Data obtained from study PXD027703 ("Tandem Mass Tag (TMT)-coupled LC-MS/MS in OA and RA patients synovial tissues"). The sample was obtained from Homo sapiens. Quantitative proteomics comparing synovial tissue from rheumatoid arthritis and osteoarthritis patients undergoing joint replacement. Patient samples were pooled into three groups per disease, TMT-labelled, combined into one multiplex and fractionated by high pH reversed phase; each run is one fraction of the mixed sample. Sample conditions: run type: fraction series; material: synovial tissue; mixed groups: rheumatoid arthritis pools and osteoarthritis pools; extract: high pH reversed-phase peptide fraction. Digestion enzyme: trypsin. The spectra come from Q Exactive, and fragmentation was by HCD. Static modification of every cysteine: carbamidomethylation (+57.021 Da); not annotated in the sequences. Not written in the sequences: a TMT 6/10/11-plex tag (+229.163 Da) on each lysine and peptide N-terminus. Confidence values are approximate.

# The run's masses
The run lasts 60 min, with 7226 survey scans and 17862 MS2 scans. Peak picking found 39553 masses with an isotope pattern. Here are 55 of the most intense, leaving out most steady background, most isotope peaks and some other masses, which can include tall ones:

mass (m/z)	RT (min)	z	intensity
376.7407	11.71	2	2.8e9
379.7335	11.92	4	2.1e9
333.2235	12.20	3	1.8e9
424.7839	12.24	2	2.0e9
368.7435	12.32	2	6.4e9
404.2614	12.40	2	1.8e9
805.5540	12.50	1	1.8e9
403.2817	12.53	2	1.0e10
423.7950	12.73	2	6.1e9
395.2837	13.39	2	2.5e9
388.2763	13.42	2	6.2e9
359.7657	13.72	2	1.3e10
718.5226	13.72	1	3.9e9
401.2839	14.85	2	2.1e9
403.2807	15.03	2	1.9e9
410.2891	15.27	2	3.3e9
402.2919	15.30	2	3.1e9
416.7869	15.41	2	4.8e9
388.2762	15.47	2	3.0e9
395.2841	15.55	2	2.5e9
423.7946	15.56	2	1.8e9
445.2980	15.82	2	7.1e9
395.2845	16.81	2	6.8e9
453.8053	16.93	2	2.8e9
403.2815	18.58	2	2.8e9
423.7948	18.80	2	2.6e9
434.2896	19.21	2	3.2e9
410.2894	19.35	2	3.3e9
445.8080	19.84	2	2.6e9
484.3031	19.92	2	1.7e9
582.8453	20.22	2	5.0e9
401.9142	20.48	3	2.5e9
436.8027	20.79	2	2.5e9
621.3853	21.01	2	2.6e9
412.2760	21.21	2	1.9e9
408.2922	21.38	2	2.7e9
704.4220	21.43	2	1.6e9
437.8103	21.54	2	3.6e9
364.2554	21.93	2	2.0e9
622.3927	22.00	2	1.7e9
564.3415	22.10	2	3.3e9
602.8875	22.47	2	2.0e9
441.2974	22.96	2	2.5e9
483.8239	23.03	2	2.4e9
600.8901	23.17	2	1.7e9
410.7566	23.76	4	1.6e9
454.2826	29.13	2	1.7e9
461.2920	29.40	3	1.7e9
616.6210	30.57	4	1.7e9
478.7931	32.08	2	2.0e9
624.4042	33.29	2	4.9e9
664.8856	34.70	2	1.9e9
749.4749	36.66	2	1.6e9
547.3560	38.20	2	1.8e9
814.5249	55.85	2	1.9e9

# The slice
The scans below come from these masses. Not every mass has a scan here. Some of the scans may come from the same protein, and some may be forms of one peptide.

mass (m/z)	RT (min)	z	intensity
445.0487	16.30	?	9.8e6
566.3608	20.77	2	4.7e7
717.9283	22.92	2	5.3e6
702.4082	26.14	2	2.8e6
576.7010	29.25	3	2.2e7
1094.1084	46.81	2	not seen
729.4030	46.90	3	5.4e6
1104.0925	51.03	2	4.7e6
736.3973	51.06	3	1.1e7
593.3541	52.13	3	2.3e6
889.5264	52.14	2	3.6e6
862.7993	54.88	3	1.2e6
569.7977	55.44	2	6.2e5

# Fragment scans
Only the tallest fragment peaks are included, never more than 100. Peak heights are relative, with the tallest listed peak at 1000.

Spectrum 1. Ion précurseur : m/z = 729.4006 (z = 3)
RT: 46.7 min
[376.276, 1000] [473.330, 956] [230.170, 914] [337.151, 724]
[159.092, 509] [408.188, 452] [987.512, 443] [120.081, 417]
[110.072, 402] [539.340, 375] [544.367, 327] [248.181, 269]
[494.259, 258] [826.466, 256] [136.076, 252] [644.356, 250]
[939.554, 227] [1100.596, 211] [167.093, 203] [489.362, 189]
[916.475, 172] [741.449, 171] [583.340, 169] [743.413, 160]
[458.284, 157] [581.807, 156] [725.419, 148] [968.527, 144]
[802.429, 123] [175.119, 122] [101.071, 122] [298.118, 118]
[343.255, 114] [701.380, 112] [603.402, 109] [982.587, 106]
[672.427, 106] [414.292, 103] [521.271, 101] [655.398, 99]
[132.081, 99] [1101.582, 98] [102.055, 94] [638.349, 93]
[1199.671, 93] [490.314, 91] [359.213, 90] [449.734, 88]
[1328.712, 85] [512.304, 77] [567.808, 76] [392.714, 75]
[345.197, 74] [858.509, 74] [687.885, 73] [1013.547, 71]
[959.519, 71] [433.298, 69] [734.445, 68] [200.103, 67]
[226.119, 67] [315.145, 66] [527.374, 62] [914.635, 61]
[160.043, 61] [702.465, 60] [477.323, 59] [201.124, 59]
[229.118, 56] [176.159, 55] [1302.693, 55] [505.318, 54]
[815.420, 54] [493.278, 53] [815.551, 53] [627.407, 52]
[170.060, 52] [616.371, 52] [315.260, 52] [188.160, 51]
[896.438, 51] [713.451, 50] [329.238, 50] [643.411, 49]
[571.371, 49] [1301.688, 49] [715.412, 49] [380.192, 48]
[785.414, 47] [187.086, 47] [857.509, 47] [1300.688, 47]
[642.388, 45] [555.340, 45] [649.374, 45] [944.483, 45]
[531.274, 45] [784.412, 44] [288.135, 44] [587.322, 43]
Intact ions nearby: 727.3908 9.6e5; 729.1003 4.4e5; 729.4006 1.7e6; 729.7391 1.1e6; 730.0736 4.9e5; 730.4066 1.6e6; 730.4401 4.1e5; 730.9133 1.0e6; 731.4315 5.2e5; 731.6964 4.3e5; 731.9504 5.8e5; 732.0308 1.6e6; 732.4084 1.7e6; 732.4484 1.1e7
Proposed sequence: EVWGTNALVEWQAPK [90%]
Fragment annotation: 376.276 [y1 +K]; 473.330 [y2 +P]; 544.367 [y3 +A]; 672.427 [y4 +Q]; 858.509 [y5 +W]; 743.413 [y11^2+]; 359.213 [b1 +E]; 458.284 [b2 +V]; 644.356 [b3 +W]; 701.380 [b4 +G]; 802.429 [b5 +T]; 916.475 [b6 +N]; 987.512 [b7 +A]; 1100.596 [b8 +L]; 1199.671 [b9 +V]; 1328.712 [b10 +E]; 655.398 [y4-NH3]; 784.412 [b5-H2O]; 616.371 [a3]; 959.519 [a7]; 101.071 [Q immonium]; 102.055 [E immonium]; 159.092 [W immonium]; 230.170 [whole tag]

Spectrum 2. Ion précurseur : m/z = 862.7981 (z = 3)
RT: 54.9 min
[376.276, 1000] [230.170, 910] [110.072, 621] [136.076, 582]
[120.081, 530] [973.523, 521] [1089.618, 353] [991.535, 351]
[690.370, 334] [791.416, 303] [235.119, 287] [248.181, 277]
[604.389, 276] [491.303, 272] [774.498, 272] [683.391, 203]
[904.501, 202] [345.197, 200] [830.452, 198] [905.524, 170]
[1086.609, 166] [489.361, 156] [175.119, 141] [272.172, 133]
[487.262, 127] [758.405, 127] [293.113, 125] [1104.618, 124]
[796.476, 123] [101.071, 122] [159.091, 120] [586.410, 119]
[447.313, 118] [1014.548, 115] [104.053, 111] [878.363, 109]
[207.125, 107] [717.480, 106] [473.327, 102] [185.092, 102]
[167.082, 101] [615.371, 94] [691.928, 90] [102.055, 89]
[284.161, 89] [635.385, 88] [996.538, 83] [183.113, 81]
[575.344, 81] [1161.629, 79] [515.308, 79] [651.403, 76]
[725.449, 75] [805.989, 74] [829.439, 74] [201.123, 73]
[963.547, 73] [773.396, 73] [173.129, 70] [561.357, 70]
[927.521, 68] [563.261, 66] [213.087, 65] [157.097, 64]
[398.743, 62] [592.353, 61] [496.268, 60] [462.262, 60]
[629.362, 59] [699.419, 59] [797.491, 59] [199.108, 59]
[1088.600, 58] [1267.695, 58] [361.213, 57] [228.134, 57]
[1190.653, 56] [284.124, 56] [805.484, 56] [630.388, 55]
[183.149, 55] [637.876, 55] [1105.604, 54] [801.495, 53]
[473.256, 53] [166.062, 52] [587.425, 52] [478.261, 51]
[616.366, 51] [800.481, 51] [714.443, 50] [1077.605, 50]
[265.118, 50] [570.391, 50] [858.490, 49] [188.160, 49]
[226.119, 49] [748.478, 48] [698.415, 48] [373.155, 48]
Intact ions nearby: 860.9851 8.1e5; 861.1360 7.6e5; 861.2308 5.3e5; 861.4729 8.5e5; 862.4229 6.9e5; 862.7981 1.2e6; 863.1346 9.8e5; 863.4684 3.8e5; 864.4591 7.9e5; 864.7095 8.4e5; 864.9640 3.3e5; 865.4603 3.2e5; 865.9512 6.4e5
Proposed sequence: MTLDTLSIYETPSMGLLDK [99%]
Fragment annotation: 376.276 [y1 +K]; 491.303 [y2 +D]; 604.389 [y3 +L]; 717.480 [y4 +L]; 774.498 [y5 +G]; 905.524 [y6 +M]; 1089.618 [y8 +PS]; 1190.653 [y9 +T]; 361.213 [b1 +M]; 462.262 [b2 +T]; 575.344 [b3 +L]; 690.370 [b4 +D]; 791.416 [b5 +T]; 904.501 [b6 +L]; 991.535 [b7 +S]; 1104.618 [b8 +I]; 1267.695 [b9 +Y]; 973.523 [b7-H2O]; 1086.609 [b8-H2O]; 373.155 [int(PSMG)]; 102.055 [E immonium]; 104.053 [M immonium]; 136.076 [Y immonium]; 230.170 [whole tag]

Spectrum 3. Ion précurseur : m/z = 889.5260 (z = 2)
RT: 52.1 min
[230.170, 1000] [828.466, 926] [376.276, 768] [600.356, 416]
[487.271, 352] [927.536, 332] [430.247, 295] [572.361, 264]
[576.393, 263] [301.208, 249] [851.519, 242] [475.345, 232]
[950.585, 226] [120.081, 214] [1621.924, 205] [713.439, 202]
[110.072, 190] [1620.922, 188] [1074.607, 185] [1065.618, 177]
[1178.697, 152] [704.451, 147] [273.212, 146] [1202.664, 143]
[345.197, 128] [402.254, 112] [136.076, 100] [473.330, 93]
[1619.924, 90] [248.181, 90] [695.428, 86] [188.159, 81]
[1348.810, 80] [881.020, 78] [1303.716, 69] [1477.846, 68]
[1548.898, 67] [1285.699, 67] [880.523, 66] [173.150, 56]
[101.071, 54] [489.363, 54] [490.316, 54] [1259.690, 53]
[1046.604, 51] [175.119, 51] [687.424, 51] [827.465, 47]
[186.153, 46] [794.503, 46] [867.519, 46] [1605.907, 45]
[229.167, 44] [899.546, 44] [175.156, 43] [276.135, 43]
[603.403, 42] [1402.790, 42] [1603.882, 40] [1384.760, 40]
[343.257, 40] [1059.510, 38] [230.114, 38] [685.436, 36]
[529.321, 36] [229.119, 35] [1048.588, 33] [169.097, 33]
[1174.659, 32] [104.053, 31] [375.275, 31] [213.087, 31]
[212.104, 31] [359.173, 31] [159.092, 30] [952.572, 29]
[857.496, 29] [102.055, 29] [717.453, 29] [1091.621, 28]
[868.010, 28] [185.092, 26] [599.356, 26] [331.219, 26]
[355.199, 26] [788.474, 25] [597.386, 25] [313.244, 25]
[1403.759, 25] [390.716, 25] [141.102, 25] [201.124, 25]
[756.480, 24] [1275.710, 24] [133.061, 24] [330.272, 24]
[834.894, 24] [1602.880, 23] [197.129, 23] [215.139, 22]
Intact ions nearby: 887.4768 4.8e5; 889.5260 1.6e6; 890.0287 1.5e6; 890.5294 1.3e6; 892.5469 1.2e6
Proposed sequence: AEGILDVFQTVK [99%]
Fragment annotation: 376.276 [y1 +K]; 475.345 [y2 +V]; 576.393 [y3 +T]; 704.451 [y4 +Q]; 851.519 [y5 +F]; 950.585 [y6 +V]; 1065.618 [y7 +D]; 1178.697 [y8 +L]; 1348.810 [y10 +GI]; 1477.846 [y11 +E]; 301.208 [b1 +A]; 430.247 [b2 +E]; 487.271 [b3 +G]; 600.356 [b4 +I]; 713.439 [b5 +L]; 828.466 [b6 +D]; 927.536 [b7 +V]; 1074.607 [b8 +F]; 1202.664 [b9 +Q]; 1303.716 [b10 +T]; 1402.790 [b11 +V]; 687.424 [y4-NH3]; 1048.588 [y7-NH3]; 695.428 [b5-H2O]; 1285.699 [b10-H2O]; 1384.760 [b11-H2O]; 273.212 [a1]; 402.254 [a2]; 572.361 [a4]; 899.546 [a7]; 1046.604 [a8]; 1275.710 [a10]; 880.523 [prec-H2O^2+]; 881.020 [prec-NH3^2+]; 201.124 [int(TV)]; 212.104 [int(QT-H2O)]; 229.119 [int(LD)]; 230.114 [int(QT)]; 276.135 [int(FQ)]; 101.071 [Q immonium]; 102.055 [E immonium]; 120.081 [F immonium]; 230.170 [whole tag]

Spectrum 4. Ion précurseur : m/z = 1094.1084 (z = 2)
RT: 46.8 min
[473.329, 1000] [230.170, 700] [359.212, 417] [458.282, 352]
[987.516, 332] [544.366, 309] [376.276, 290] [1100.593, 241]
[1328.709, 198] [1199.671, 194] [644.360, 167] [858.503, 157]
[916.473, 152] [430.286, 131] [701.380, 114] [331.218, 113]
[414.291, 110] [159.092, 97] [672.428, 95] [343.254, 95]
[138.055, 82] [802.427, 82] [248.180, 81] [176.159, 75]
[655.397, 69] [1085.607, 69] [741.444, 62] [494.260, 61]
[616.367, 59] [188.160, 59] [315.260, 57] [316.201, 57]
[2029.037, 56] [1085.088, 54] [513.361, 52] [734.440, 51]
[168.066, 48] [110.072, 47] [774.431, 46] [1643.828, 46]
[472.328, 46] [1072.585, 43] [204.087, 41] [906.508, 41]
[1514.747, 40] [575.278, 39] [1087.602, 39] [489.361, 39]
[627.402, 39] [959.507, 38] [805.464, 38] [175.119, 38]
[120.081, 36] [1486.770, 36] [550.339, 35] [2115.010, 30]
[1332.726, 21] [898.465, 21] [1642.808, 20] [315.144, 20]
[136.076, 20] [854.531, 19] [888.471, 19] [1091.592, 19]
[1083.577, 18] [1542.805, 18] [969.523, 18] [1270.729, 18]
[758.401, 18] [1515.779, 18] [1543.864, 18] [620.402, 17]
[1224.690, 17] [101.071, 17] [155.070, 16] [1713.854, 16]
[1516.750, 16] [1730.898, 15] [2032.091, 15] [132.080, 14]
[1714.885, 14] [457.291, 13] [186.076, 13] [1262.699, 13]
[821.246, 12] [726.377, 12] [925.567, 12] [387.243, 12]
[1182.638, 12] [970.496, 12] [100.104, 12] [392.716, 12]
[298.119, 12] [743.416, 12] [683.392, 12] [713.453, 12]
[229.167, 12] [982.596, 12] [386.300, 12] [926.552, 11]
Proposed sequence: EVWGTNALVEWQAPK via the M+1 peak [99%]
Fragment annotation: 376.276 [y1 +K]; 473.329 [y2 +P]; 544.366 [y3 +A]; 672.428 [y4 +Q]; 858.503 [y5 +W]; 1270.729 [y9]; 743.416 [y11^2+ +TN]; 359.212 [b1 +E]; 458.282 [b2 +V]; 644.360 [b3 +W]; 701.380 [b4 +G]; 802.427 [b5 +T]; 916.473 [b6 +N]; 987.516 [b7 +A]; 1100.593 [b8 +L]; 1199.671 [b9 +V]; 1328.709 [b10 +E]; 655.397 [y4-NH3]; 898.465 [b6-H2O]; 1083.577 [b8-NH3]; 1182.638 [b9-NH3]; 331.218 [a1]; 430.286 [a2]; 616.367 [a3]; 774.431 [a5]; 1085.088 [prec-NH3^2+]; 315.144 [int(WQ)]; 101.071 [Q immonium]; 159.092 [W immonium]; 230.170 [whole tag]

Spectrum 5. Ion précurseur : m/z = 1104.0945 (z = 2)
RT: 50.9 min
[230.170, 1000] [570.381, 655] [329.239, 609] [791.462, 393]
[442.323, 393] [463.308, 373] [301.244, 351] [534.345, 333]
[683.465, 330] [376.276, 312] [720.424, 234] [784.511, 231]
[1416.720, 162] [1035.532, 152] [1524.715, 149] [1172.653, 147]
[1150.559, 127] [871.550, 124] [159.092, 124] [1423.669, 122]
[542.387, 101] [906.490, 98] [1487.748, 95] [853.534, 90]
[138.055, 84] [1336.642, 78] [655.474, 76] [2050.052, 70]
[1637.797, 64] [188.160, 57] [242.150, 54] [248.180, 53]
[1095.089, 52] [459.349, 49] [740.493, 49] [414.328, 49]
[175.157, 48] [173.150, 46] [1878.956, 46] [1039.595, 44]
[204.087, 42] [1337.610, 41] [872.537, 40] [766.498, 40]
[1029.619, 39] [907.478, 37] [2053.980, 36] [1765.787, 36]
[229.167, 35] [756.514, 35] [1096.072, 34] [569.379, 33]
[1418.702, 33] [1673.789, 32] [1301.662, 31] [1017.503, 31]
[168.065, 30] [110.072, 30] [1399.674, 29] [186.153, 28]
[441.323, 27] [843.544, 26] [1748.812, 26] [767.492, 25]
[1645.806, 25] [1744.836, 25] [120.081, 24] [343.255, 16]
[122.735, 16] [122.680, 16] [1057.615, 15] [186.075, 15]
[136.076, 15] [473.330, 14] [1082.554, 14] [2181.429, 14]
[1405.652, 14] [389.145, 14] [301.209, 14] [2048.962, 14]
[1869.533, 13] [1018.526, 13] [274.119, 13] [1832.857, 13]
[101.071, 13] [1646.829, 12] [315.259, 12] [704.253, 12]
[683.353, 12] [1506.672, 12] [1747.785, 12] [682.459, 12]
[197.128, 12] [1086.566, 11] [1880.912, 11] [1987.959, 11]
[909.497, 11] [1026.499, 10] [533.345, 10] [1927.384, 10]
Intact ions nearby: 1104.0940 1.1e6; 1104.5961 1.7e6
Proposed sequence: VLQLTSWDEDAWASK [99%]
Fragment annotation: 376.276 [y1 +K]; 463.308 [y2 +S]; 534.345 [y3 +A]; 720.424 [y4 +W]; 791.462 [y5 +A]; 906.490 [y6 +D]; 1035.532 [y7 +E]; 1150.559 [y8 +D]; 1336.642 [y9 +W]; 1423.669 [y10 +S]; 1524.715 [y11 +T]; 1637.797 [y12 +L]; 1878.956 [y14 +LQ]; 329.239 [b1 +V]; 442.323 [b2 +L]; 570.381 [b3 +Q]; 683.465 [b4 +L]; 784.511 [b5 +T]; 871.550 [b6 +S]; 1057.615 [b7 +W]; 1172.653 [b8 +D]; 1416.720 [b10 +ED]; 1487.748 [b11 +A]; 1405.652 [y10-H2O]; 766.498 [b5-H2O]; 767.492 [b5-NH3]; 853.534 [b6-H2O]; 301.244 [a1]; 414.328 [a2]; 542.387 [a3]; 655.474 [a4]; 756.514 [a5]; 1095.089 [prec-H2O^2+]; 242.150 [int(LQ)]; 274.119 [int(SW)]; 389.145 [int(SWD)]; 101.071 [Q immonium]; 159.092 [W immonium]; 230.170 [whole tag]

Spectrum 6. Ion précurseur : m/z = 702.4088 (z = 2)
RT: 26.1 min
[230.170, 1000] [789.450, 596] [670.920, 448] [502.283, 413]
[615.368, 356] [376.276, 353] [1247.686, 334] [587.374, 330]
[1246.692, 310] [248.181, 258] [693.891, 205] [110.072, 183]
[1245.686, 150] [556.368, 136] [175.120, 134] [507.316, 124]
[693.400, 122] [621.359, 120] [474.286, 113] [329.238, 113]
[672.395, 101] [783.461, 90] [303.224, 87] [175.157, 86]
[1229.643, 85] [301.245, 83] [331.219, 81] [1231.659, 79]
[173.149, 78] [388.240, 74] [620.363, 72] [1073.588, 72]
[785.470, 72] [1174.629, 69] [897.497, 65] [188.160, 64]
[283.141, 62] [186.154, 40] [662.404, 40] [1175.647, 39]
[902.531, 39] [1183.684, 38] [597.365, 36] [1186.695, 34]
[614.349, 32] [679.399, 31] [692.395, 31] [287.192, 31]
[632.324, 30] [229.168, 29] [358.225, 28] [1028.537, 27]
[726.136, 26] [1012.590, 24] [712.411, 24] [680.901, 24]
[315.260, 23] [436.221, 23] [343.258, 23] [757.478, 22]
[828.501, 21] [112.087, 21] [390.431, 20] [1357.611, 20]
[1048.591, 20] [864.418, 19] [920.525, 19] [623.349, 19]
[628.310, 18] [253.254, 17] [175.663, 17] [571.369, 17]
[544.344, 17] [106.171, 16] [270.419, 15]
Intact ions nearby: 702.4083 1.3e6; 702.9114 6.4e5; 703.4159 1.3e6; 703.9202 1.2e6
Proposed sequence: TGNLPANMK [99%]
Fragment annotation: 376.276 [y1 +K]; 507.316 [y2 +M]; 621.359 [y3 +N]; 692.395 [y4 +A]; 789.450 [y5 +P]; 902.531 [y6 +L]; 1073.588 [y8 +GN]; 331.219 [b1 +T]; 388.240 [b2 +G]; 502.283 [b3 +N]; 615.368 [b4 +L]; 712.411 [b5 +P]; 783.461 [b6 +A]; 897.497 [b7 +N]; 1028.537 [b8 +M]; 597.365 [b4-H2O]; 303.224 [a1]; 474.286 [a3]; 587.374 [a4]; 693.400 [prec-H2O^2+]; 693.891 [prec-NH3^2+]; 283.141 [int(PAN)]; 230.170 [whole tag]

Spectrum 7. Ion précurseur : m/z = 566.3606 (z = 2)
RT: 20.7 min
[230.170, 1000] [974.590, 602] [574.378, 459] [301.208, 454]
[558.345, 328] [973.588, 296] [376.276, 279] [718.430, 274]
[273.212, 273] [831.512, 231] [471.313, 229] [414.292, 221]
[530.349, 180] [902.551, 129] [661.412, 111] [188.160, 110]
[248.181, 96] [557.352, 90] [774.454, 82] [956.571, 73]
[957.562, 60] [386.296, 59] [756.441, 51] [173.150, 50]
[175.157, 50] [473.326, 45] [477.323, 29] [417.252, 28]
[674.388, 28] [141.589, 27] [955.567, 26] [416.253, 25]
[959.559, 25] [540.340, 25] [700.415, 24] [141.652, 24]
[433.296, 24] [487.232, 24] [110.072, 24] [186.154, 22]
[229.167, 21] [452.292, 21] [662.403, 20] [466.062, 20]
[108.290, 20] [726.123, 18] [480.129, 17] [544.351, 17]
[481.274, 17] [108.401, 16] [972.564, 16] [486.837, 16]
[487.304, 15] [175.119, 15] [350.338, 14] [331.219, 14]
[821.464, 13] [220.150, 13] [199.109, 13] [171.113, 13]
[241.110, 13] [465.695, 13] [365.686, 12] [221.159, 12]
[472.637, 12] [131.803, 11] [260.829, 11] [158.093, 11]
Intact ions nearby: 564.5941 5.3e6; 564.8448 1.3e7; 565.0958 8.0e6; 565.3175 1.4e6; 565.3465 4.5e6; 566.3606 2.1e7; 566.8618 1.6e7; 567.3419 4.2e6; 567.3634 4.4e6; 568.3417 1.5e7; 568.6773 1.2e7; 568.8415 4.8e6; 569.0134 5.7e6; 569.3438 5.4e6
Proposed sequence: ALGSPTK [99%]
Fragment annotation: 376.276 [y1 +K]; 477.323 [y2 +T]; 574.378 [y3 +P]; 661.412 [y4 +S]; 718.430 [y5 +G]; 831.512 [y6 +L]; 301.208 [b1 +A]; 414.292 [b2 +L]; 471.313 [b3 +G]; 558.345 [b4 +S]; 756.441 [b6 +PT]; 700.415 [y5-H2O]; 540.340 [b4-H2O]; 273.212 [a1]; 386.296 [a2]; 530.349 [a4]; 557.352 [prec-H2O^2+]; 171.113 [int(LG)]; 199.109 [int(PT)]; 230.170 [whole tag]

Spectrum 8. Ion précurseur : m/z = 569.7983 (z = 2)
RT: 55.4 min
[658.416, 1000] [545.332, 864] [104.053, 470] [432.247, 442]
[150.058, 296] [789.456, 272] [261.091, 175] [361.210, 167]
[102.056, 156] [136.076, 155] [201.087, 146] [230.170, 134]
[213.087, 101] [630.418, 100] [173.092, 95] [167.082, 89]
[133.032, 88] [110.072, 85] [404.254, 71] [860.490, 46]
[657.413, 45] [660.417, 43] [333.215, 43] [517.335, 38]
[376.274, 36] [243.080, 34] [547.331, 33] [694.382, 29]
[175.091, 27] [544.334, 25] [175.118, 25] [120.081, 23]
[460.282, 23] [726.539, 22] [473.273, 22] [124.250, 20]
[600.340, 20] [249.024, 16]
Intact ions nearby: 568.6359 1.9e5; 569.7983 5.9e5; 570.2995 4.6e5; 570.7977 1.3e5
Proposed sequence: MALLMAEM [99%]
Fragment annotation: 150.058 [y1 +M]; 361.210 [b1 +M]; 432.247 [b2 +A]; 545.332 [b3 +L]; 658.416 [b4 +L]; 789.456 [b5 +M]; 860.490 [b6 +A]; 261.091 [y2-H2O]; 333.215 [a1]; 404.254 [a2]; 517.335 [a3]; 630.418 [a4]; 173.092 [int(AE-CO)]; 201.087 [int(AE)]; 102.056 [E immonium]; 104.053 [M immonium]; 230.170 [whole tag]

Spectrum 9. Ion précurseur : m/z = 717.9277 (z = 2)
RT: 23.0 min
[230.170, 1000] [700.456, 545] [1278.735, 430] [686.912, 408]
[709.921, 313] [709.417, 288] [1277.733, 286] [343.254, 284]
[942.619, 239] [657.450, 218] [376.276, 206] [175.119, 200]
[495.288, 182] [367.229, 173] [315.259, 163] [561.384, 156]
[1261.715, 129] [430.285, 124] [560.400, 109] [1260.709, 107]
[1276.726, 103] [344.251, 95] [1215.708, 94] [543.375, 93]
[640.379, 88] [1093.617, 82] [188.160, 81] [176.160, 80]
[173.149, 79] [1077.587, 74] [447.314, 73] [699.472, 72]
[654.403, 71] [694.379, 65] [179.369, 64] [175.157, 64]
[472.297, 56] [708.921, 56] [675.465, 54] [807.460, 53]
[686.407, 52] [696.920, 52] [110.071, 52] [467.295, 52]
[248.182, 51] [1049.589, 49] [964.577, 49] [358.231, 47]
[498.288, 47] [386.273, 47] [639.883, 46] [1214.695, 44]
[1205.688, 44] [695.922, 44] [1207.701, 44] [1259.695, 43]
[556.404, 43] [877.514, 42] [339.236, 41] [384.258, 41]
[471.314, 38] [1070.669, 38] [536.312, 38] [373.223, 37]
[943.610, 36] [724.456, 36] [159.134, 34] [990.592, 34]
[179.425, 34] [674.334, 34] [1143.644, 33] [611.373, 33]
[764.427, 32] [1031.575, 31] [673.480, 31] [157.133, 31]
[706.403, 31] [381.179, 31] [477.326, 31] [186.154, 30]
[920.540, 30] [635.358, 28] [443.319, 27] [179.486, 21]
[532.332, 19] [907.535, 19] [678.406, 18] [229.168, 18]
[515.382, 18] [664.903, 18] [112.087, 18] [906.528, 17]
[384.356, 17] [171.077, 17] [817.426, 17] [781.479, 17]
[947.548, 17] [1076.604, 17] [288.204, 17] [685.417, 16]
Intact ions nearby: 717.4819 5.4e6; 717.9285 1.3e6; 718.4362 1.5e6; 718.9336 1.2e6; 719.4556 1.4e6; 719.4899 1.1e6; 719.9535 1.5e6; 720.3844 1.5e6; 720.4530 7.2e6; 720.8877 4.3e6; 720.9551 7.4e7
Proposed sequence: REILGTCK [90%]
Fragment annotation: 376.276 [y1 +K]; 536.312 [y2 +C]; 694.379 [y4 +GT]; 807.460 [y5 +L]; 920.540 [y6 +I]; 1049.589 [y7 +E]; 386.273 [b1 +R]; 1031.575 [y7-H2O]; 498.288 [b2-NH3]; 611.373 [b3-NH3]; 724.456 [b4-NH3]; 781.479 [b5-NH3]; 708.921 [prec-H2O^2+]; 709.417 [prec-NH3^2+]; 112.087 [R-NH3 immonium]; 230.170 [whole tag]; 709.921 [prec-NH3^2+ 13C]

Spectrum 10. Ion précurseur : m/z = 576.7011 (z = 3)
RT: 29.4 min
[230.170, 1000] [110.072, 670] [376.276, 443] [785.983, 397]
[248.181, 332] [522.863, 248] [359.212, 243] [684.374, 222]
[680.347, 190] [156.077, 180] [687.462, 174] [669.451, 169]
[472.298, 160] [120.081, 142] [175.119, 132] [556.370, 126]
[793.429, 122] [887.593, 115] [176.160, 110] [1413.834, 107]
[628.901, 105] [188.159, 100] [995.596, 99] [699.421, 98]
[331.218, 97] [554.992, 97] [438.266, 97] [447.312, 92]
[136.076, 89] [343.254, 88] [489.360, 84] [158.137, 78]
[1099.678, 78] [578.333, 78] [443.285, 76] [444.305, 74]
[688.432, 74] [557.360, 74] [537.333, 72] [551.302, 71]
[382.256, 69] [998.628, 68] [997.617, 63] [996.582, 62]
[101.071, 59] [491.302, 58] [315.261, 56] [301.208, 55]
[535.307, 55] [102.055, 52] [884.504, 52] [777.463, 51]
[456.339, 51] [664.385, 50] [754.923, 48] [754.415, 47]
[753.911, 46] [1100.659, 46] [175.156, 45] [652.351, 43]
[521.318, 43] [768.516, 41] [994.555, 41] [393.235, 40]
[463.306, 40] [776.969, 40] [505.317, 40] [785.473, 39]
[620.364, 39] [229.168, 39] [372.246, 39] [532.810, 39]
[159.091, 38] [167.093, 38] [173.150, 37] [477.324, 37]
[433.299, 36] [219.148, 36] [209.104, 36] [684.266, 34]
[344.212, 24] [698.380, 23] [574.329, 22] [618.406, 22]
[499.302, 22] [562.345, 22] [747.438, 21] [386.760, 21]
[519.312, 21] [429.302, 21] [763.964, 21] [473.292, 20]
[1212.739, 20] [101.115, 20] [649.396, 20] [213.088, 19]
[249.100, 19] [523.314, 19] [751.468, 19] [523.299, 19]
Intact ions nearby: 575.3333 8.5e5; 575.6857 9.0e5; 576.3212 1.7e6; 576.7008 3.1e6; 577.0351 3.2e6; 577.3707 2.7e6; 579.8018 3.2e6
Proposed sequence: ELPDKPTIK [99%]
Fragment annotation: 376.276 [y1 +K]; 489.360 [y2 +I]; 687.462 [y4 +PT]; 522.863 [y5^2+ +K]; 628.901 [y7^2+ +PD]; 359.212 [b1 +E]; 472.298 [b2 +L]; 684.374 [b4 +PD]; 521.318 [b5^2+ +K]; 620.364 [b7^2+ +PT]; 669.451 [y4-H2O]; 331.218 [a1]; 444.305 [a2]; 102.055 [E immonium]; 230.170 [whole tag]

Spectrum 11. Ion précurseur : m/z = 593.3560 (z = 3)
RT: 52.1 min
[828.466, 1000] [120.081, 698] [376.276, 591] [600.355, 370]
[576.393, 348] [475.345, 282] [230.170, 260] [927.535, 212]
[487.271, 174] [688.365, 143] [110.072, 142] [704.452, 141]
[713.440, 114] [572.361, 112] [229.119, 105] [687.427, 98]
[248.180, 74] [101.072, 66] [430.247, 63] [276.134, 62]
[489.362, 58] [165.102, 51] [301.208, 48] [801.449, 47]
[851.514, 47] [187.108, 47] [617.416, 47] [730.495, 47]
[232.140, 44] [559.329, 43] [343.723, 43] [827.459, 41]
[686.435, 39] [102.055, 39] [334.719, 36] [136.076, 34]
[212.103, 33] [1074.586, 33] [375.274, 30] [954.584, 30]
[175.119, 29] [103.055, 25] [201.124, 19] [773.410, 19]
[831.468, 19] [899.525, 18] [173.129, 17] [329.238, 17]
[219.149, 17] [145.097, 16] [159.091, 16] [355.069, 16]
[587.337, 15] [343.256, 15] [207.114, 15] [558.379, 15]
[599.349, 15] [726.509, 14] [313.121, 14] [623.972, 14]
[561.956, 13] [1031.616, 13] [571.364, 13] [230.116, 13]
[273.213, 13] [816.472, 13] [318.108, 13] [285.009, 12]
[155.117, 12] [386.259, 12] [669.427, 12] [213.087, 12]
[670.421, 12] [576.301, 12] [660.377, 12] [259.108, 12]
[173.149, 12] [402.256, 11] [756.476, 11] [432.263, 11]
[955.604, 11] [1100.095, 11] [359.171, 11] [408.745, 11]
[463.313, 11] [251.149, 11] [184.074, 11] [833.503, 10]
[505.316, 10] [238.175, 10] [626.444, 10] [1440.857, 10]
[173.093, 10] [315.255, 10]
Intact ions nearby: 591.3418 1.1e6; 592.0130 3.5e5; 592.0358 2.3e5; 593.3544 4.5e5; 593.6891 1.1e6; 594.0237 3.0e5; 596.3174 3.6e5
Same neutral mass as scan 3, in a different charge state and at about the same time. The peaks in common include scan 3's b5, b6, b7, y1, y2, y3, y4 and y5.
Proposed sequence: AEGILDVFQTVK [99%]
Fragment annotation: 376.276 [y1 +K]; 475.345 [y2 +V]; 238.175 [y2^2+]; 576.393 [y3 +T]; 704.452 [y4 +Q]; 851.514 [y5 +F]; 301.208 [b1 +A]; 430.247 [b2 +E]; 487.271 [b3 +G]; 600.355 [b4 +I]; 713.440 [b5 +L]; 828.466 [b6 +D]; 927.535 [b7 +V]; 558.379 [y3-H2O]; 686.435 [y4-H2O]; 687.427 [y4-NH3]; 343.723 [y4-H2O^2+]; 833.503 [y5-H2O]; 273.213 [a1]; 402.256 [a2]; 572.361 [a4]; 173.129 [int(TV-CO)]; 201.124 [int(TV)]; 212.103 [int(QT-H2O)]; 229.119 [int(LD)]; 230.116 [int(QT)]; 276.134 [int(FQ)]; 101.072 [Q immonium]; 102.055 [E immonium]; 120.081 [F immonium]; 230.170 [whole tag]

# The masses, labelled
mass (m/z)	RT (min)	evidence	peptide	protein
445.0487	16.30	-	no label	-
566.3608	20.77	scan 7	ALGSPTK	NANS
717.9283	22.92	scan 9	REILGTCK	VCL
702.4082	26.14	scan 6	TGNLPANMK	PTPRA (or a close relative)
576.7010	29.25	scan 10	ELPDKPTIK	MYBPC2
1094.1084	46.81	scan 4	EVWGTNALVEWQAPK via the M+1 peak	MYBPC2
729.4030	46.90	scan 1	EVWGTNALVEWQAPK	MYBPC2
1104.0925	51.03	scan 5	VLQLTSWDEDAWASK	VCL
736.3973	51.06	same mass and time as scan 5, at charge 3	VLQLTSWDEDAWASK	VCL
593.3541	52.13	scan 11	AEGILDVFQTVK	PTPRA
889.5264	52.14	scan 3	AEGILDVFQTVK	PTPRA
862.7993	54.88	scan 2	MTLDTLSIYETPSMGLLDK	EIF3B
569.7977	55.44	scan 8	MALLMAEM	VCL

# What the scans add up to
- Scans 1, 4 and 10: 2 peptides of Myosin-binding protein C, fast-type (MYBPC2, Q14324). These scans cover residues 79-87 and 943-957 of its 1141 residues.
- Scans 3, 6 and 11: 2 peptides of Receptor-type tyrosine-protein phosphatase alpha (PTPRA, P18433). These scans cover residues 552-560 and 754-765 of its 802 residues. 1 of the peptides could also come from a close relative.
- Scans 5, 8 and 9: 3 peptides of Vinculin (VCL, P18206). These scans cover residues 247-261, 319-326 and 994-1001 of its 1134 residues.